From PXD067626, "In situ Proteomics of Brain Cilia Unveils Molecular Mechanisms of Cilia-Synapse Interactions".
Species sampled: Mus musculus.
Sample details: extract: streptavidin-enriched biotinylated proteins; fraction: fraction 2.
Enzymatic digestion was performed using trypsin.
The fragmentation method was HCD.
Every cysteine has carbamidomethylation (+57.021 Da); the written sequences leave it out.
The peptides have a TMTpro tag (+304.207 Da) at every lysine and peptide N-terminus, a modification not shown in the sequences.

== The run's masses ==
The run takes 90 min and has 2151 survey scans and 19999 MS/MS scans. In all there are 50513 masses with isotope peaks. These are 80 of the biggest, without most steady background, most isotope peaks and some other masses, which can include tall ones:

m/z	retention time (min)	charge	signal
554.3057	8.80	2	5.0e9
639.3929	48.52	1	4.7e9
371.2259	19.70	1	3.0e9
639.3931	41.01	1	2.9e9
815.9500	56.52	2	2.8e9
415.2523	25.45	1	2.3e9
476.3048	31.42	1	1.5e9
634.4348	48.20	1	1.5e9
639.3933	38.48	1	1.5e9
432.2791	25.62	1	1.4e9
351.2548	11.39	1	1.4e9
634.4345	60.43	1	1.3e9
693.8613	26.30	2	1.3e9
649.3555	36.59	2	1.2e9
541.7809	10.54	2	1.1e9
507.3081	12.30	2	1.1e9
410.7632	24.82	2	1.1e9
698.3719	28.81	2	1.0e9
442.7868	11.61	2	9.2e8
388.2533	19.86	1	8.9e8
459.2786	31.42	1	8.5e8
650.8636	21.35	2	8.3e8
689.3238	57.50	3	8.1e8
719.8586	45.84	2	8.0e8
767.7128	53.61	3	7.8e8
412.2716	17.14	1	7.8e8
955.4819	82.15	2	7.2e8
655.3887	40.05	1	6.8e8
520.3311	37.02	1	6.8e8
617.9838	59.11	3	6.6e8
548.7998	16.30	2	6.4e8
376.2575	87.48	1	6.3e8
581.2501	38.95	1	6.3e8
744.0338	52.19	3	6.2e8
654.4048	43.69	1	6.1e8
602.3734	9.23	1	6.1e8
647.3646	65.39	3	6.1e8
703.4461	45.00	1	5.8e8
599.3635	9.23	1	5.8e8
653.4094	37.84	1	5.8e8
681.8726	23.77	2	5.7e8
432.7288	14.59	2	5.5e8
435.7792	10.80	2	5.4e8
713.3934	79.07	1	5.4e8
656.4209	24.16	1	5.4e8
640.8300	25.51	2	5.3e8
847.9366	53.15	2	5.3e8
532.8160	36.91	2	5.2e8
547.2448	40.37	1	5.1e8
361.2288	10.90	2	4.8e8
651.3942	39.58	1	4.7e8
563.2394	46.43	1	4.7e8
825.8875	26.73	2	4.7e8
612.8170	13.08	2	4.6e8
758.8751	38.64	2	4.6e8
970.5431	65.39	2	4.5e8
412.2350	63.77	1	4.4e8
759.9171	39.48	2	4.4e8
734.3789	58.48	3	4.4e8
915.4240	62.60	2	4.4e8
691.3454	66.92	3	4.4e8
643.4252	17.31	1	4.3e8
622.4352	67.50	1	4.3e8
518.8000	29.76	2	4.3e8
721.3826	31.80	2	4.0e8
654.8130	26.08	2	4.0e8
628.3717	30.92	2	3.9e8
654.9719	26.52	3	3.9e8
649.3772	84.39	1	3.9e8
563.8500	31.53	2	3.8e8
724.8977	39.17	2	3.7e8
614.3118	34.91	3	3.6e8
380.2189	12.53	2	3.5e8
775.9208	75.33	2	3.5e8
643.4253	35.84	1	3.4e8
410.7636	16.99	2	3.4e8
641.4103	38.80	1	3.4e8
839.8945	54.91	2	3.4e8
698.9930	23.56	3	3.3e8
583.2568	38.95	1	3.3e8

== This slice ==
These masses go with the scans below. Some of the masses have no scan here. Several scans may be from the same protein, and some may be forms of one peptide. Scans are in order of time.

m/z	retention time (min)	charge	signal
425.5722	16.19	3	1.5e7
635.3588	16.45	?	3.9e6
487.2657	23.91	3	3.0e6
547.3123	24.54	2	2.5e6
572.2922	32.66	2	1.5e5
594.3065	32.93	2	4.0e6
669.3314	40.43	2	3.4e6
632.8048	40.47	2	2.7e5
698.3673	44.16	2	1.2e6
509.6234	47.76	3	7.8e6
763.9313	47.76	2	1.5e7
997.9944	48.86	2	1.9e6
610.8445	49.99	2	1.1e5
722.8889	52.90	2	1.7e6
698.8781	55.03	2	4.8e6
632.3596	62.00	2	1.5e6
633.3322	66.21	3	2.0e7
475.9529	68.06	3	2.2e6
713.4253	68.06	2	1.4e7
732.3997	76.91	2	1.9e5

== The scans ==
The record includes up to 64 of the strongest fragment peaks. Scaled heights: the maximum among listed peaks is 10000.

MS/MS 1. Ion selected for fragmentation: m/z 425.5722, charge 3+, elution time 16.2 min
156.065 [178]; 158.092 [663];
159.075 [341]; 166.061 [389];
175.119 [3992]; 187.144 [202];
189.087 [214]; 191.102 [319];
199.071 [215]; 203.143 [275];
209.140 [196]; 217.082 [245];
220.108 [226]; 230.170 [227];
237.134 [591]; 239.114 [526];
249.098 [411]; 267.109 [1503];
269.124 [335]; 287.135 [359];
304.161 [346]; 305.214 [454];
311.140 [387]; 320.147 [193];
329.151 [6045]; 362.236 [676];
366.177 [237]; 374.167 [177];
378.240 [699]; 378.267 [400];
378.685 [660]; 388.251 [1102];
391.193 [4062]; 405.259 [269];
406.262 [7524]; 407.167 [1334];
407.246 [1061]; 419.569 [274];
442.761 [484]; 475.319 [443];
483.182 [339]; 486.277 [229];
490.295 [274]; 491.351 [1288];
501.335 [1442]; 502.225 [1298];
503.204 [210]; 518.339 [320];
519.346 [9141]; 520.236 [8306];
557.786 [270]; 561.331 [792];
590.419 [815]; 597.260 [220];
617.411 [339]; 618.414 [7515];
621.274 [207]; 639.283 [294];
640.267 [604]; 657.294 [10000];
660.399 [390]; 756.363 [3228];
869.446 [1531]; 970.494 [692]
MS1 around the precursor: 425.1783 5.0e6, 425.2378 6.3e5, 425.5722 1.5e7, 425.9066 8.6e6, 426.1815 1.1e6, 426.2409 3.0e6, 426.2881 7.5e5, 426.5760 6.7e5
Candidates, best first:
1. TIVHESER (99%)
Marked peaks:
657.294: y5
519.346: b2
520.236: y4
406.262: b1
618.414: b3
329.151: y5^2
391.193: y3
175.119: y1
756.363: y6
869.446: y7
267.109: internal-HE
501.335: b2-H2O
502.225: y4-H2O
491.351: a2
590.419: a3
378.240: b4^2
158.092: y1-NH3
378.685: y6^2
640.267: y5-NH3
237.134: internal-VH
239.114: internal-HE-CO
442.761: b5^2
305.214: cleaved tag
249.098: internal-HE-H2O
378.267: a1
287.135: y2-NH3
304.161: y2
483.182: internal-HESE
639.283: y5-H2O
419.569: precursor-H2O^3
217.082: internal-ES
366.177: internal-VHE
486.277: b6^2
199.071: internal-ES-H2O
189.087: internal-ES-CO
503.204: y4-NH3
209.140: internal-VH-CO
320.147: y5-H2O^2
374.167: y3-NH3

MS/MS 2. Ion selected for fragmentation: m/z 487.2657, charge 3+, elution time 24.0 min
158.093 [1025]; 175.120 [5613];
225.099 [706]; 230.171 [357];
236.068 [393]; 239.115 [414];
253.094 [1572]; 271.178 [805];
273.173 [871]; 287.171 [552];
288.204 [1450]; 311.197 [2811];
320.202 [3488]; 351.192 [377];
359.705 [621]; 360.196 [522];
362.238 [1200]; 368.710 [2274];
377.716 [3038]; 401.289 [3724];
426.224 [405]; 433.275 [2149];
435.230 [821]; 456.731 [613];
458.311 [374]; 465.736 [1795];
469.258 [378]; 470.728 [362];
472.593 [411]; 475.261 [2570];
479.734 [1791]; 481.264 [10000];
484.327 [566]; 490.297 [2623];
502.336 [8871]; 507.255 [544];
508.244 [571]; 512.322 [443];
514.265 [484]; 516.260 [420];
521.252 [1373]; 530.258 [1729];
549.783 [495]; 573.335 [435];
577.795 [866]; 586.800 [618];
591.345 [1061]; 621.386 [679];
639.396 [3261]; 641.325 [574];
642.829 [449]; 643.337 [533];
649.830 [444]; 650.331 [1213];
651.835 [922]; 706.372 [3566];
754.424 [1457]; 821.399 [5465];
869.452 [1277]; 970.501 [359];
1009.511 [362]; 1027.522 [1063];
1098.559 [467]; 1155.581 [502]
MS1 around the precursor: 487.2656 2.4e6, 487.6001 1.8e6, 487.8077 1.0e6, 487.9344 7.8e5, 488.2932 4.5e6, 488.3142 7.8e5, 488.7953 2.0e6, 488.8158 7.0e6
Candidates, best first:
1. GAGTDDHTLIR (99%)
Marked peaks:
481.264: precursor-H2O^3
502.336: y4
175.120: y1
821.399: b6
401.289: y3
706.372: b5
320.202: y5^2
639.396: y5
377.716: y6^2
311.197: y5-H2O^2
490.297: b3
368.710: y6-H2O^2
433.275: b2
479.734: b7^2
530.258: b8^2
253.094: internal-DH
754.424: y6
288.204: y2
521.252: b8-H2O^2
869.452: y7
362.238: b1
1027.522: y9
591.345: b4
158.093: y1-NH3
577.795: b9-H2O^2
435.230: y7^2
271.178: y2-NH3
225.099: internal-DH-CO
621.386: y5-H2O
586.800: b9^2
484.327: y4-H2O
643.337: b10^2
549.783: y10^2
514.265: y9^2
1098.559: y10
573.335: b4-H2O
239.115: internal-HT
426.224: y7-H2O^2
470.728: b7-H2O^2
1009.511: y9-H2O
970.501: y8

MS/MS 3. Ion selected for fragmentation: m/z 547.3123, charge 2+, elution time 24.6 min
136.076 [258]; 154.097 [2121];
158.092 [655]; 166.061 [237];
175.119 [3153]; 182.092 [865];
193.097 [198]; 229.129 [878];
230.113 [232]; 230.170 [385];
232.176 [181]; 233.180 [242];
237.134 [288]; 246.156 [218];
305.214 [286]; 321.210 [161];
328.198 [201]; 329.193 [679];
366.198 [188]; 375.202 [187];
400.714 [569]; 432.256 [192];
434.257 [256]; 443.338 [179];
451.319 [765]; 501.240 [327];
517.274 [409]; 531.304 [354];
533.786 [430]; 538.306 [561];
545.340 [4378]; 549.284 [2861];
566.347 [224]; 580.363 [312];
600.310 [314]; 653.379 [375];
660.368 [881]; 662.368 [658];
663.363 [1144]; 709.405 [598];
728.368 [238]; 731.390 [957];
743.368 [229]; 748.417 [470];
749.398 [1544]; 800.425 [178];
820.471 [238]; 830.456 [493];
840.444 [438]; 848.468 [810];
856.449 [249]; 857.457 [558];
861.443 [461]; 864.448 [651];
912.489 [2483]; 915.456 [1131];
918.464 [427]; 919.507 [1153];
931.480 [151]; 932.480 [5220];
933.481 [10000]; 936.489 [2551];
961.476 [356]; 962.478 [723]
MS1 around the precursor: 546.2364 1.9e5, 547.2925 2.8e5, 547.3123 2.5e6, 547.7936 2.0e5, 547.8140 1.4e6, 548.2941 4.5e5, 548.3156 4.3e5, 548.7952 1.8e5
Candidates, best first:
1. EDLSVAR (99%)
Marked peaks:
545.340: y5
175.119: y1
549.284: b2
749.398: b4
919.507: b6
731.390: b4-H2O
660.368: y6
229.129: y2-NH3
848.468: b5
662.368: b3
158.092: y1-NH3
538.306: precursor-H2O^2
830.456: b5-H2O
305.214: cleaved tag
434.257: b1
820.471: a5
246.156: y2
328.198: y3-NH3
432.256: y4

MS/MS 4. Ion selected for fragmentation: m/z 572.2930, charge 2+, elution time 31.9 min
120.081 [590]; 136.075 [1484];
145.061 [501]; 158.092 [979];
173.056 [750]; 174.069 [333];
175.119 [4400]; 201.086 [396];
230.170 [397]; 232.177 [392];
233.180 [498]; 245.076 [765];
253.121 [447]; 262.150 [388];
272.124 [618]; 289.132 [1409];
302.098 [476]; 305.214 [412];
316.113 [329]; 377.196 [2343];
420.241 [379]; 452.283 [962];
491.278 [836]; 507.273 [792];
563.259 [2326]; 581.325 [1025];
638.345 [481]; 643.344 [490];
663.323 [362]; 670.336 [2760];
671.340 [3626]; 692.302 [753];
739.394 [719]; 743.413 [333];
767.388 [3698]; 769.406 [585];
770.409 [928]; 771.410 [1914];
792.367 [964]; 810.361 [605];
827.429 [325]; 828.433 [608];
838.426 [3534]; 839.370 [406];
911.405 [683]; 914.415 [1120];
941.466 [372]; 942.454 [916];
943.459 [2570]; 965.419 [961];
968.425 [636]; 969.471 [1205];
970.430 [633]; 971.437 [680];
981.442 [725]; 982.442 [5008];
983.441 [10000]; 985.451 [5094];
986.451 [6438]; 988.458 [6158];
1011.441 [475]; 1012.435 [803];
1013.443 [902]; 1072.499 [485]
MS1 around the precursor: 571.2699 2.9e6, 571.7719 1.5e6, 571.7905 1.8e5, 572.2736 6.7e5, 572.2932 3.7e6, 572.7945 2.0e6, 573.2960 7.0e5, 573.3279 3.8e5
Candidates, best first:
1. FEGEAMR (99%)
Marked peaks:
175.119: y1
767.388: b4
838.426: b5
377.196: y3
563.259: y5
289.132: y2-NH3
969.471: b6
581.325: b2
158.092: y1-NH3
452.283: b1
692.302: y6
739.394: a4
120.081: immonium F
638.345: b3
305.214: cleaved tag
941.466: a6
316.113: internal-EGE

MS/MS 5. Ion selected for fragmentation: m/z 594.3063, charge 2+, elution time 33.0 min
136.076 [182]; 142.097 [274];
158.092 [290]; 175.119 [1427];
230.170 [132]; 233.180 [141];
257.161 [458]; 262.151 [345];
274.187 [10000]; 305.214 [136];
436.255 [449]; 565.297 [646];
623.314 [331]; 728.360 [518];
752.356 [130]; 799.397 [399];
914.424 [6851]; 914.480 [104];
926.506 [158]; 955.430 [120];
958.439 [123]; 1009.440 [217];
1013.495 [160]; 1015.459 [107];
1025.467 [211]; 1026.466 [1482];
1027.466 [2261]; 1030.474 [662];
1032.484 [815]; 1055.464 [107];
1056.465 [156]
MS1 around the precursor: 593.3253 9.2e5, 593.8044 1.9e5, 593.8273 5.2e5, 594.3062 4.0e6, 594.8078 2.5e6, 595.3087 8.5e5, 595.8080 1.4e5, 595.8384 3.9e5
Candidates, best first:
1. MEYADVR (99%)
Marked peaks:
274.187: y2
914.424: b5
175.119: y1
565.297: b2
728.360: b3
257.161: y2-NH3
436.255: b1
799.397: b4
623.314: y5
158.092: y1-NH3
136.076: immonium Y
1013.495: b6
305.214: cleaved tag
752.356: y6

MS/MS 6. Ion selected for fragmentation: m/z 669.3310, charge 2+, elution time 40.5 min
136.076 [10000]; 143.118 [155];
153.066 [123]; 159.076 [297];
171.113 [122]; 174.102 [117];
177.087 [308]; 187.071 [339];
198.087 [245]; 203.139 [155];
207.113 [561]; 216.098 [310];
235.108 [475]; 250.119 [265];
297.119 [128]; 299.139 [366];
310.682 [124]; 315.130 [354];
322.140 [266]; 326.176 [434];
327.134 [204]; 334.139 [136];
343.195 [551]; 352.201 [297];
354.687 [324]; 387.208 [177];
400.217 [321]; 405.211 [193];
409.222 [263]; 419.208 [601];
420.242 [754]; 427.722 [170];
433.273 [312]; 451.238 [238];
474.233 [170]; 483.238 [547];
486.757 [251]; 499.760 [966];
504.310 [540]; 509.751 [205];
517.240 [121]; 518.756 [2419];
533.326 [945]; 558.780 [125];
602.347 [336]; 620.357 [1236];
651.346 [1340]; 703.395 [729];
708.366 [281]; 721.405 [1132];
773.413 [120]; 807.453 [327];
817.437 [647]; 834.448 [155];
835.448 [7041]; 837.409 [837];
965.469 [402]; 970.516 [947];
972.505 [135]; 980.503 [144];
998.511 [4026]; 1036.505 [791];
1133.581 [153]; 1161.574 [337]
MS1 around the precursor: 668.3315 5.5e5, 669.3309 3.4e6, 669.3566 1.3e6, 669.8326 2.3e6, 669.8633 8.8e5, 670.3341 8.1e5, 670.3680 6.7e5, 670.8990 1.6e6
Candidates, best first:
1. DISTNYYAS (99%)
Marked peaks:
136.076: immonium Y
835.448: b5
998.511: b6
620.357: b3
721.405: b4
970.516: a6
533.326: b2
420.242: b1
703.395: b4-H2O
817.437: b5-H2O
207.113: internal-YA-CO
235.108: internal-YA
299.139: internal-YY-CO
1161.574: b7
602.347: b3-H2O
807.453: a5
216.098: internal-TN
177.087: y2
159.076: y2-H2O
322.140: y3-H2O
198.087: internal-TN-H2O
327.134: internal-YY
1133.581: a7
980.503: b6-H2O

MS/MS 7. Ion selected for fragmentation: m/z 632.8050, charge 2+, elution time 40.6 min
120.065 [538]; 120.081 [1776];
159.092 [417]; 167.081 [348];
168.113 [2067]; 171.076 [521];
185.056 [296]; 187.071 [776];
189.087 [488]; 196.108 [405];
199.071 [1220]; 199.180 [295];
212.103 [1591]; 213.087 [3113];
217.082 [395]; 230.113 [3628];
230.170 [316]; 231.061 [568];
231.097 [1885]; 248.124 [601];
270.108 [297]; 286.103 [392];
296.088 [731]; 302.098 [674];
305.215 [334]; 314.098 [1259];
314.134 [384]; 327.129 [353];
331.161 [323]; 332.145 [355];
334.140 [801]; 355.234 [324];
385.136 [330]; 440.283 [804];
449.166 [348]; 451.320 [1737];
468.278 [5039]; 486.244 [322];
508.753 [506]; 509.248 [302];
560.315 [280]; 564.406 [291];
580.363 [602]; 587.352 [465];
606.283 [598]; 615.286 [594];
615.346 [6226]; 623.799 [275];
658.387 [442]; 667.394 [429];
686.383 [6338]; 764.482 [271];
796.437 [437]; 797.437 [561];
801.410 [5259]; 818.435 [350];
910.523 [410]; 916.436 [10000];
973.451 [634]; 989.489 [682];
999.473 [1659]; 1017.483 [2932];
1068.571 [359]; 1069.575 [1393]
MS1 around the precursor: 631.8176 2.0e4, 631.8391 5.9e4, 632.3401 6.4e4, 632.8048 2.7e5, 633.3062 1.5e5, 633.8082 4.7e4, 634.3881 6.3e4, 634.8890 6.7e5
Candidates, best first:
1. YFADDTQT (99%)
Marked peaks:
916.436: b5
686.383: b3
615.346: b2
801.410: b4
468.278: b1
230.113: y2-H2O
1017.483: b6
231.097: y2-NH3
120.081: immonium F
999.473: b6-H2O
199.071: internal-DT-H2O
440.283: a1
334.140: internal-FAD
187.071: internal-AD
989.489: a6
302.098: internal-ADD
248.124: y2
231.061: internal-DD
120.065: y1
189.087: internal-DT-CO
587.352: a2
658.387: a3
217.082: internal-DT
332.145: y3-NH3
449.166: internal-FADD
305.215: cleaved tag
331.161: y3-H2O
623.799: precursor-H2O^2

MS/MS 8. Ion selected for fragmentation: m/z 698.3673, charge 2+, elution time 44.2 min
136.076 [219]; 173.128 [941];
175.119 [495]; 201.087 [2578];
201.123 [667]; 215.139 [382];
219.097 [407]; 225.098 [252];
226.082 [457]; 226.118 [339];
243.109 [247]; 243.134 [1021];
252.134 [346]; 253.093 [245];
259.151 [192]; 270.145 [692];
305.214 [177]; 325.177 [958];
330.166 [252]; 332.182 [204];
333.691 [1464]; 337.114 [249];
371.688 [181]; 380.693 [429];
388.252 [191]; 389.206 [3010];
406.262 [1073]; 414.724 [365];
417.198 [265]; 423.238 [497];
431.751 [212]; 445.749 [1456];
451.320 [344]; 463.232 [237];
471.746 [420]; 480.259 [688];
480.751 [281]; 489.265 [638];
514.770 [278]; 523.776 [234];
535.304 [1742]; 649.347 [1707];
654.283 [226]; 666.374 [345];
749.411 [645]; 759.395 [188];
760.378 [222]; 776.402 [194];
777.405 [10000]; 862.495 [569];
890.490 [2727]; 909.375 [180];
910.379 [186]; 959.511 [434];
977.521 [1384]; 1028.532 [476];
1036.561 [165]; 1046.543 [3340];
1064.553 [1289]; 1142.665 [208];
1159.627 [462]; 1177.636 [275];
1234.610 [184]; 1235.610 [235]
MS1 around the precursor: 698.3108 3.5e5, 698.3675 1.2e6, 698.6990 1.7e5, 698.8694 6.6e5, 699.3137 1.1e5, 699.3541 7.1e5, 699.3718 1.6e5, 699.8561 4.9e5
Candidates, best first:
1. TENQISSLEA (99%)
Marked peaks:
777.405: b4
1046.543: b7-H2O
890.490: b5
201.087: y2-H2O
535.304: b2
649.347: b3
977.521: b6
1064.553: b7
406.262: b1
243.134: internal-LE
173.128: internal-IS-CO
201.123: internal-IS
749.411: a4
862.495: a5
1159.627: b8-H2O
959.511: b6-H2O
219.097: y2
215.139: internal-LE-CO
1177.636: b8
417.198: internal-SSLE
330.166: internal-SLE
243.109: internal-NQ
760.378: b4-NH3
332.182: y3
759.395: b4-H2O
305.214: cleaved tag
1036.561: a7

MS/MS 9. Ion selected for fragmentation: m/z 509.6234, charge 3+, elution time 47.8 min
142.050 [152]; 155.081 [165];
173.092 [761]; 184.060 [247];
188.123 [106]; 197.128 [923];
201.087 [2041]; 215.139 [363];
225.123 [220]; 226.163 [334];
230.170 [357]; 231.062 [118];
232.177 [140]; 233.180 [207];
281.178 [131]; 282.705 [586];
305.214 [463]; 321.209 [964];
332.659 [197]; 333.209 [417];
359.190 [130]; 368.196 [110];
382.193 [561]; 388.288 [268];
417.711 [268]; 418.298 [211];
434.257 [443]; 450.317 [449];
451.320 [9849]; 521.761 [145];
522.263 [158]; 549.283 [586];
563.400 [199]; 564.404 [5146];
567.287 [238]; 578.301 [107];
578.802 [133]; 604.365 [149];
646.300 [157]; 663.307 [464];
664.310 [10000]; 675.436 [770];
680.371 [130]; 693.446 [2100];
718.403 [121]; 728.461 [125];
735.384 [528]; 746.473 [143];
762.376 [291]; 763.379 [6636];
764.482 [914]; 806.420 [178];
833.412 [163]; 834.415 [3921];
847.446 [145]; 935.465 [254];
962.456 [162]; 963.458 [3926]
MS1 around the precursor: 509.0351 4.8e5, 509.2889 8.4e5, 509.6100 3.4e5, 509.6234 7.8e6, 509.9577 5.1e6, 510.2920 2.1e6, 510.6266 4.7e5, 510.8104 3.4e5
Candidates, best first:
1. EDDVAELK (99%)
Marked peaks:
664.310: b3
451.320: y1
763.379: b4
564.404: y2
963.458: b6
834.415: b5
693.446: y3
201.087: internal-AE
764.482: y4
675.436: y3-H2O
173.092: internal-AE-CO
282.705: y2^2
549.283: b2
735.384: a4
305.214: cleaved tag
434.257: b1
226.163: y1^2
935.465: a6
806.420: a5
646.300: b3-H2O
746.473: y4-H2O
231.062: internal-DD

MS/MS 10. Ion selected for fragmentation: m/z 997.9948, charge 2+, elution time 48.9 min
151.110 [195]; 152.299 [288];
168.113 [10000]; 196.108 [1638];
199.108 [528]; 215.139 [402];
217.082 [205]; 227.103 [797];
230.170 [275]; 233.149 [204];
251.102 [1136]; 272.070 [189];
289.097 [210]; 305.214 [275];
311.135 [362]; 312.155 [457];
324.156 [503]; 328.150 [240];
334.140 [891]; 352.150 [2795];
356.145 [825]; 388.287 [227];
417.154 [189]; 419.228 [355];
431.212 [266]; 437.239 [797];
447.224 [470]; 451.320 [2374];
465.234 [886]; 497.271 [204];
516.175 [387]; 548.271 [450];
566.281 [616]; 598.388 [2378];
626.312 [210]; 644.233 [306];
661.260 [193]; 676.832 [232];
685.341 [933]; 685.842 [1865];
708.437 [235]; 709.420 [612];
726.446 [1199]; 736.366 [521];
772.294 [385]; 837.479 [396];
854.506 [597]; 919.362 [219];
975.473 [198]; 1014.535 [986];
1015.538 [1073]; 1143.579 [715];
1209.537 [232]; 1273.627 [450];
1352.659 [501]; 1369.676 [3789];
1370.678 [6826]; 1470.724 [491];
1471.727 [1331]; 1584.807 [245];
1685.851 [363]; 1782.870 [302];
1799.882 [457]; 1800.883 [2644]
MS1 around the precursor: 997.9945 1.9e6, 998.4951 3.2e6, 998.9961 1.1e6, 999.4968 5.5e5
Candidates, best first: no peptide assigned

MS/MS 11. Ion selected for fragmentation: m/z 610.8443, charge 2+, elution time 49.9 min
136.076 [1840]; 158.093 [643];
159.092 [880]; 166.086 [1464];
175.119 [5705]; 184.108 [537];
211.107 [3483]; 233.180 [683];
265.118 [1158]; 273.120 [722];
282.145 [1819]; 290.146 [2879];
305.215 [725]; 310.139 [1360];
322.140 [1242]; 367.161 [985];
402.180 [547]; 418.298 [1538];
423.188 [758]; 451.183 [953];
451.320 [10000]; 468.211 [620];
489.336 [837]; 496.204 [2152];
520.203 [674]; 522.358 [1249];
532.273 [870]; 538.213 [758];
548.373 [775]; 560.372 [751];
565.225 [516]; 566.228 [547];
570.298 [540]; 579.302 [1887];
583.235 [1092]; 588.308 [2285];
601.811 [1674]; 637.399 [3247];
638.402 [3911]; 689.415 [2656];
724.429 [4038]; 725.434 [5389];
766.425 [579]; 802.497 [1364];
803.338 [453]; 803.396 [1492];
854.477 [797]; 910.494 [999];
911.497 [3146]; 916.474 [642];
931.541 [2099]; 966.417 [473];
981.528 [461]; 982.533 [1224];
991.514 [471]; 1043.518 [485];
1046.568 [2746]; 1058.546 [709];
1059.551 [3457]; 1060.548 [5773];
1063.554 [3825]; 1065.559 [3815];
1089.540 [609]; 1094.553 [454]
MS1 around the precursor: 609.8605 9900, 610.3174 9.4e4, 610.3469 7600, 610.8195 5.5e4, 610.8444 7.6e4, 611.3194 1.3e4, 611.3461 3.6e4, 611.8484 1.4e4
Candidates, best first:
1. LAAELEDR (99%)
Marked peaks:
175.119: y1
290.146: y2
1046.568: b7
689.415: b4
931.541: b6
418.298: b1
802.497: b5
532.273: y4
489.336: b2
560.372: b3
305.215: cleaved tag
273.120: y2-NH3
158.093: y1-NH3

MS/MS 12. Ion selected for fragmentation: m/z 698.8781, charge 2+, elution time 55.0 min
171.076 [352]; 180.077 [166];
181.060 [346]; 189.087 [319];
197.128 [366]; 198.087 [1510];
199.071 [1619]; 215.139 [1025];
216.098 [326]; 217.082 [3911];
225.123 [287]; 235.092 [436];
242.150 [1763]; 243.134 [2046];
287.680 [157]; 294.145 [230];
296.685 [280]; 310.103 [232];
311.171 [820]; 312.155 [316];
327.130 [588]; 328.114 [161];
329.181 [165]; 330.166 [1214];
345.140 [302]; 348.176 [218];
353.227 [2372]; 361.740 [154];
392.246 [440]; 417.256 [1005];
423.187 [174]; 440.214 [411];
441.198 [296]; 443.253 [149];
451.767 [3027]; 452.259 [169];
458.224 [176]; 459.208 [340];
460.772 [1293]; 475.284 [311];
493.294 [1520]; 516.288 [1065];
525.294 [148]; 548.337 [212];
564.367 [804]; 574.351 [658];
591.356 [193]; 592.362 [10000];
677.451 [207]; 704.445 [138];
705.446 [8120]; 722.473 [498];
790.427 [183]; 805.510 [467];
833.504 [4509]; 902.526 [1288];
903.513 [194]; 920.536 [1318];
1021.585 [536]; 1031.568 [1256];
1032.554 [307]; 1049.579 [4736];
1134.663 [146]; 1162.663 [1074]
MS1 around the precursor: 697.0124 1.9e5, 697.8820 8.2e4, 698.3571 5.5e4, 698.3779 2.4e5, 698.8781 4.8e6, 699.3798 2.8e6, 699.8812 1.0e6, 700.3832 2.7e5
Candidates, best first:
1. STVLQSELES (99%)
Marked peaks:
592.362: b3
705.446: b4
1049.579: b7
833.504: b5
217.082: y2-H2O
243.134: internal-EL
242.150: internal-LQ
493.294: b2
198.087: internal-QS-H2O
920.536: b6
902.526: b6-H2O
1031.568: b7-H2O
330.166: y3-H2O
1162.663: b8
215.139: internal-EL-CO
311.171: internal-LQS-H2O
564.367: a3
574.351: b3-H2O
327.130: internal-QSE-H2O
1021.585: a7
805.510: a5
392.246: b1
235.092: y2
459.208: y4-H2O
216.098: internal-QS
475.284: b2-H2O
1032.554: b7-NH3
345.140: internal-QSE
225.123: internal-EL-H2O
348.176: y3
677.451: a4
903.513: b6-NH3
458.224: internal-LQSE
329.181: internal-LQS
1134.663: a8

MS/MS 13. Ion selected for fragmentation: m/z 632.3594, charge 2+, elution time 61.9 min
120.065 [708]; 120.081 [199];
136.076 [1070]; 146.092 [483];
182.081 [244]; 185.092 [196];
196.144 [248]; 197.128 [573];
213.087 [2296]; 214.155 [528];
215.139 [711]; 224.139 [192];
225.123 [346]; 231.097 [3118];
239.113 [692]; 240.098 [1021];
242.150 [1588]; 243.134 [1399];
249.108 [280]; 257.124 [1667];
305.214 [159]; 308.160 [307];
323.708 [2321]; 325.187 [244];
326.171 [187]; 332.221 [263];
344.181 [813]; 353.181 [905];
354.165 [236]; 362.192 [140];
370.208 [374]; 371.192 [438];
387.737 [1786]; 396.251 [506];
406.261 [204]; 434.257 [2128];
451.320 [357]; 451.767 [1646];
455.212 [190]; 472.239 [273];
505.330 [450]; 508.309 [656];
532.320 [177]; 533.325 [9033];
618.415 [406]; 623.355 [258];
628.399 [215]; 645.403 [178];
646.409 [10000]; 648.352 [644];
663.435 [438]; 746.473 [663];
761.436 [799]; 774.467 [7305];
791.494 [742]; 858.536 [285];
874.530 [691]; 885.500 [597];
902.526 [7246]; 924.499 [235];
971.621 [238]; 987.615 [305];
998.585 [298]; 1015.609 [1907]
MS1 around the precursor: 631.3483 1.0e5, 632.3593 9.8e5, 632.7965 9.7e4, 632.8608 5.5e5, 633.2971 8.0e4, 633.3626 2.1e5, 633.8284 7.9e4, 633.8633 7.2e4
Candidates, best first:
1. EVLQQLET (99%)
Marked peaks:
646.409: b3
533.325: b2
774.467: b4
902.526: b5
231.097: y2-H2O
434.257: b1
1015.609: b6
257.124: internal-QQ
242.150: internal-LQ
243.134: internal-LE
353.181: internal-QLE-H2O
344.181: y3-H2O
215.139: internal-LE-CO
120.065: y1
874.530: a5
746.473: a4
885.500: b5-NH3
214.155: internal-LQ-CO
505.330: a2
371.192: internal-QLE
618.415: a3
370.208: internal-LQQ
225.123: internal-LE-H2O
987.615: a6
998.585: b6-NH3
249.108: y2
472.239: y4-H2O
623.355: precursor-H2O^2
628.399: b3-H2O
406.261: a1
305.214: cleaved tag
362.192: y3

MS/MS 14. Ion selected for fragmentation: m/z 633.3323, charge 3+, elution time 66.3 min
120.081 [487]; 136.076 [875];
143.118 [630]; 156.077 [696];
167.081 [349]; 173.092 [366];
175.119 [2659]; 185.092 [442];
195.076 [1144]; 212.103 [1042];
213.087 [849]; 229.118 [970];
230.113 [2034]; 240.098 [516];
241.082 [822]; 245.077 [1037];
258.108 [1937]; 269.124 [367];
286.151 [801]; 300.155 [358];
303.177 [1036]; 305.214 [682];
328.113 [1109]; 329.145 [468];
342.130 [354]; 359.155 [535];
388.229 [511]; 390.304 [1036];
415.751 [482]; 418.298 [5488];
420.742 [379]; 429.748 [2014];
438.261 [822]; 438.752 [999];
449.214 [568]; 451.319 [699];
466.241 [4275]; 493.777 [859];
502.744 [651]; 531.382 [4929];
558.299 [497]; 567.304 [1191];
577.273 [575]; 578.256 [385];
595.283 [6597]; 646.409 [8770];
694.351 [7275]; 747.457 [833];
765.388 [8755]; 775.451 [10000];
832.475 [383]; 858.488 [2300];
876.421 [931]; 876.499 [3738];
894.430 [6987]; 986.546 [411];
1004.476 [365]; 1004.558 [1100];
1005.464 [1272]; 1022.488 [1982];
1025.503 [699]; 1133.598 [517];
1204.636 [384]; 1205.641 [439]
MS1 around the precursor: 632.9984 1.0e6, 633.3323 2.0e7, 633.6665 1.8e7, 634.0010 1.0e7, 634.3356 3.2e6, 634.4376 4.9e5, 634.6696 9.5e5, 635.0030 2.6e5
Candidates, best first:
1. ILDETQEAVEYQR (99%)
Marked peaks:
775.451: b4
646.409: b3
765.388: y6
694.351: y5
894.430: y7
595.283: y4
418.298: b1
531.382: b2
466.241: y3
876.499: b5
175.119: y1
858.488: b5-H2O
230.113: internal-TQ
1022.488: y8
258.108: internal-QE
1005.464: y8-NH3
1004.558: b6
212.103: internal-TQ-H2O
245.077: internal-DE
390.304: a1
303.177: y2
229.118: internal-LD
876.421: y7-H2O
136.076: immonium Y
747.457: a4
286.151: y2-NH3
305.214: cleaved tag
502.744: y8-H2O^2
577.273: y4-H2O
449.214: y3-NH3
359.155: internal-ETQ
1133.598: b7
240.098: internal-QE-H2O
329.145: internal-QEA
1205.641: b8+i
986.546: b6-H2O
578.256: y4-NH3
1204.636: b8
1004.476: y8-H2O
300.155: internal-EAV

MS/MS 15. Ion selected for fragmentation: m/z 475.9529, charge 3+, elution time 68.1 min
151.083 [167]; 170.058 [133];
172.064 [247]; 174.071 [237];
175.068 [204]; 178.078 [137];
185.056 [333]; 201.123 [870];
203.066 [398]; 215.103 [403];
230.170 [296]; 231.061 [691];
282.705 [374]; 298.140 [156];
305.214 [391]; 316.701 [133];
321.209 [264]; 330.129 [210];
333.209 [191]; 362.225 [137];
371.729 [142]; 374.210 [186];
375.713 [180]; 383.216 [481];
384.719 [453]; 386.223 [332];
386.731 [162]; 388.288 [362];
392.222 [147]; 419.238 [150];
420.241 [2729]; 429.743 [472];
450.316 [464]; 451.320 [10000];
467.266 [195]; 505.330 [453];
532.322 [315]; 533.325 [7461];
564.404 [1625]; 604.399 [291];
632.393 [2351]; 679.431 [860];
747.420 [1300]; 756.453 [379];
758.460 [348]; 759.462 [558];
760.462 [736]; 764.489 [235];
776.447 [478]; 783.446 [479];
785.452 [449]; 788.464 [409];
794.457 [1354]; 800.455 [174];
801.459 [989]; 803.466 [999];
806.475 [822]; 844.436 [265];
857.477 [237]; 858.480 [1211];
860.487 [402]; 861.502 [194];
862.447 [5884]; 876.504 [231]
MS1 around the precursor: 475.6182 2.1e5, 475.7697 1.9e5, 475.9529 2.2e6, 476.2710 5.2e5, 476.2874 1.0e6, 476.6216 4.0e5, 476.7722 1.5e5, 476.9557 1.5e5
Candidates, best first:
1. DLVDDLK (99%)
Marked peaks:
451.320: y1
533.325: b2
862.447: b5
420.241: b1
632.393: b3
564.404: y2
794.457: y4
747.420: b4
679.431: y3
231.061: internal-DD
776.447: y4-H2O
505.330: a2
215.103: internal-VD
203.066: internal-DD-CO
305.214: cleaved tag
282.705: y2^2
604.399: a3
844.436: b5-H2O
876.504: y5-NH3
330.129: internal-VDD

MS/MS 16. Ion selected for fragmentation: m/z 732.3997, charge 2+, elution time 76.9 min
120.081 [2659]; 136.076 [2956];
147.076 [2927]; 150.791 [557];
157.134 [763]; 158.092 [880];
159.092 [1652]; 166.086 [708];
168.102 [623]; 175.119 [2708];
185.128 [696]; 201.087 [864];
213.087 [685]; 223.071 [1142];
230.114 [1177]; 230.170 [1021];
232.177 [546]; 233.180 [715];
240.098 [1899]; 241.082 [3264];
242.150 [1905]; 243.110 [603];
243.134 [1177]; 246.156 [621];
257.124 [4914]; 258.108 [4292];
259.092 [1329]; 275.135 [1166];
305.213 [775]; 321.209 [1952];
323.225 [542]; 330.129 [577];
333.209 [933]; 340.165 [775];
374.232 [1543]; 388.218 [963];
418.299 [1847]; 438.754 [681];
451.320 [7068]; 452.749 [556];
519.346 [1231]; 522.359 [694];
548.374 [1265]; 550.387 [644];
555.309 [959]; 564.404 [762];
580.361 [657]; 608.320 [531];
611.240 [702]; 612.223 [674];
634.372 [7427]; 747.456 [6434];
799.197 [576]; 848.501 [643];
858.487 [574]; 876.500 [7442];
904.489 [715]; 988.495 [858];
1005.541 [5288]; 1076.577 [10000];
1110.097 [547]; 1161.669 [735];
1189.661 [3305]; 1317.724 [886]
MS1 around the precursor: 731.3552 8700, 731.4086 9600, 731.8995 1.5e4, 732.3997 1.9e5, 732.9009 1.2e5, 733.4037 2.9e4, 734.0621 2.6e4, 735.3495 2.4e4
Candidates, best first:
1. LTDLEEALQQ (99%)
Marked peaks:
1076.577: b7
876.500: b5
634.372: b3
747.456: b4
1005.541: b6
257.124: y2-H2O
258.108: y2-NH3
1189.661: b8
241.082: internal-EE-H2O
147.076: y1
242.150: internal-LQ
418.299: b1
259.092: internal-EE
519.346: b2
243.134: internal-LE
275.135: y2
388.218: y3
1317.724: b9
201.087: internal-EA
305.213: cleaved tag
157.134: internal-AL-CO
1161.669: a8
185.128: internal-AL
848.501: a5
330.129: internal-EEA
858.487: b5-H2O

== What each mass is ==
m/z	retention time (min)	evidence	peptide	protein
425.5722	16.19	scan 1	TIVHESER	Cops4
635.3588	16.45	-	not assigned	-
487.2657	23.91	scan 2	GAGTDDHTLIR	Anxa5
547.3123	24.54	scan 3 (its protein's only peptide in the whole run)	EDLSVAR	Xpo6 (rests on one peptide)
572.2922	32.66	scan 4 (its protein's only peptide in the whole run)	FEGEAMR	Sat2 (rests on one peptide)
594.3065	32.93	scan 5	MEYADVR	Rabggta
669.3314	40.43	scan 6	DISTNYYAS	Hsp90b1
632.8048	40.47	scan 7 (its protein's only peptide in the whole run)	YFADDTQT	Ufl1 (rests on one peptide)
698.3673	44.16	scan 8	TENQISSLEA	Chmp6
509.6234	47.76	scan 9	EDDVAELK	Rap1gds1
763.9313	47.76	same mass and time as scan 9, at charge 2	EDDVAELK	Rap1gds1
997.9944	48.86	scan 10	not assigned	-
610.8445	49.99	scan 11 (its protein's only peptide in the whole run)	LAAELEDR	Rprd1b (rests on one peptide)
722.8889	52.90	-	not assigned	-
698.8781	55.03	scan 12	STVLQSELES	Rabggta
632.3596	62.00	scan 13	EVLQQLET	Rabggta
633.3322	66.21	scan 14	ILDETQEAVEYQR	Chmp6
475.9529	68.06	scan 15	DLVDDLK	Anxa5
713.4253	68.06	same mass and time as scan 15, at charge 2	DLVDDLK	Anxa5
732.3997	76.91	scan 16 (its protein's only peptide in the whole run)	LTDLEEALQQ	Krt2 (or a close relative), a contaminant (rests on one peptide)

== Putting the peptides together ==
- Scans 2 and 15: 2 peptides of Annexin A5 (Anxa5, P48036). These scans cover residues 62-68 and 259-269 of its 319 residues.
- Scans 5, 12 and 13: 3 peptides of Geranylgeranyl transferase type-2 subunit alpha (Rabggta, Q9JHK4). These scans cover residues 71-78, 361-370 and 438-444 of its 567 residues.
- Scans 8 and 14: 2 peptides of Charged multivesicular body protein 6 (Chmp6, P0C0A3). These scans cover residues 77-86 and 126-138 of its 200 residues.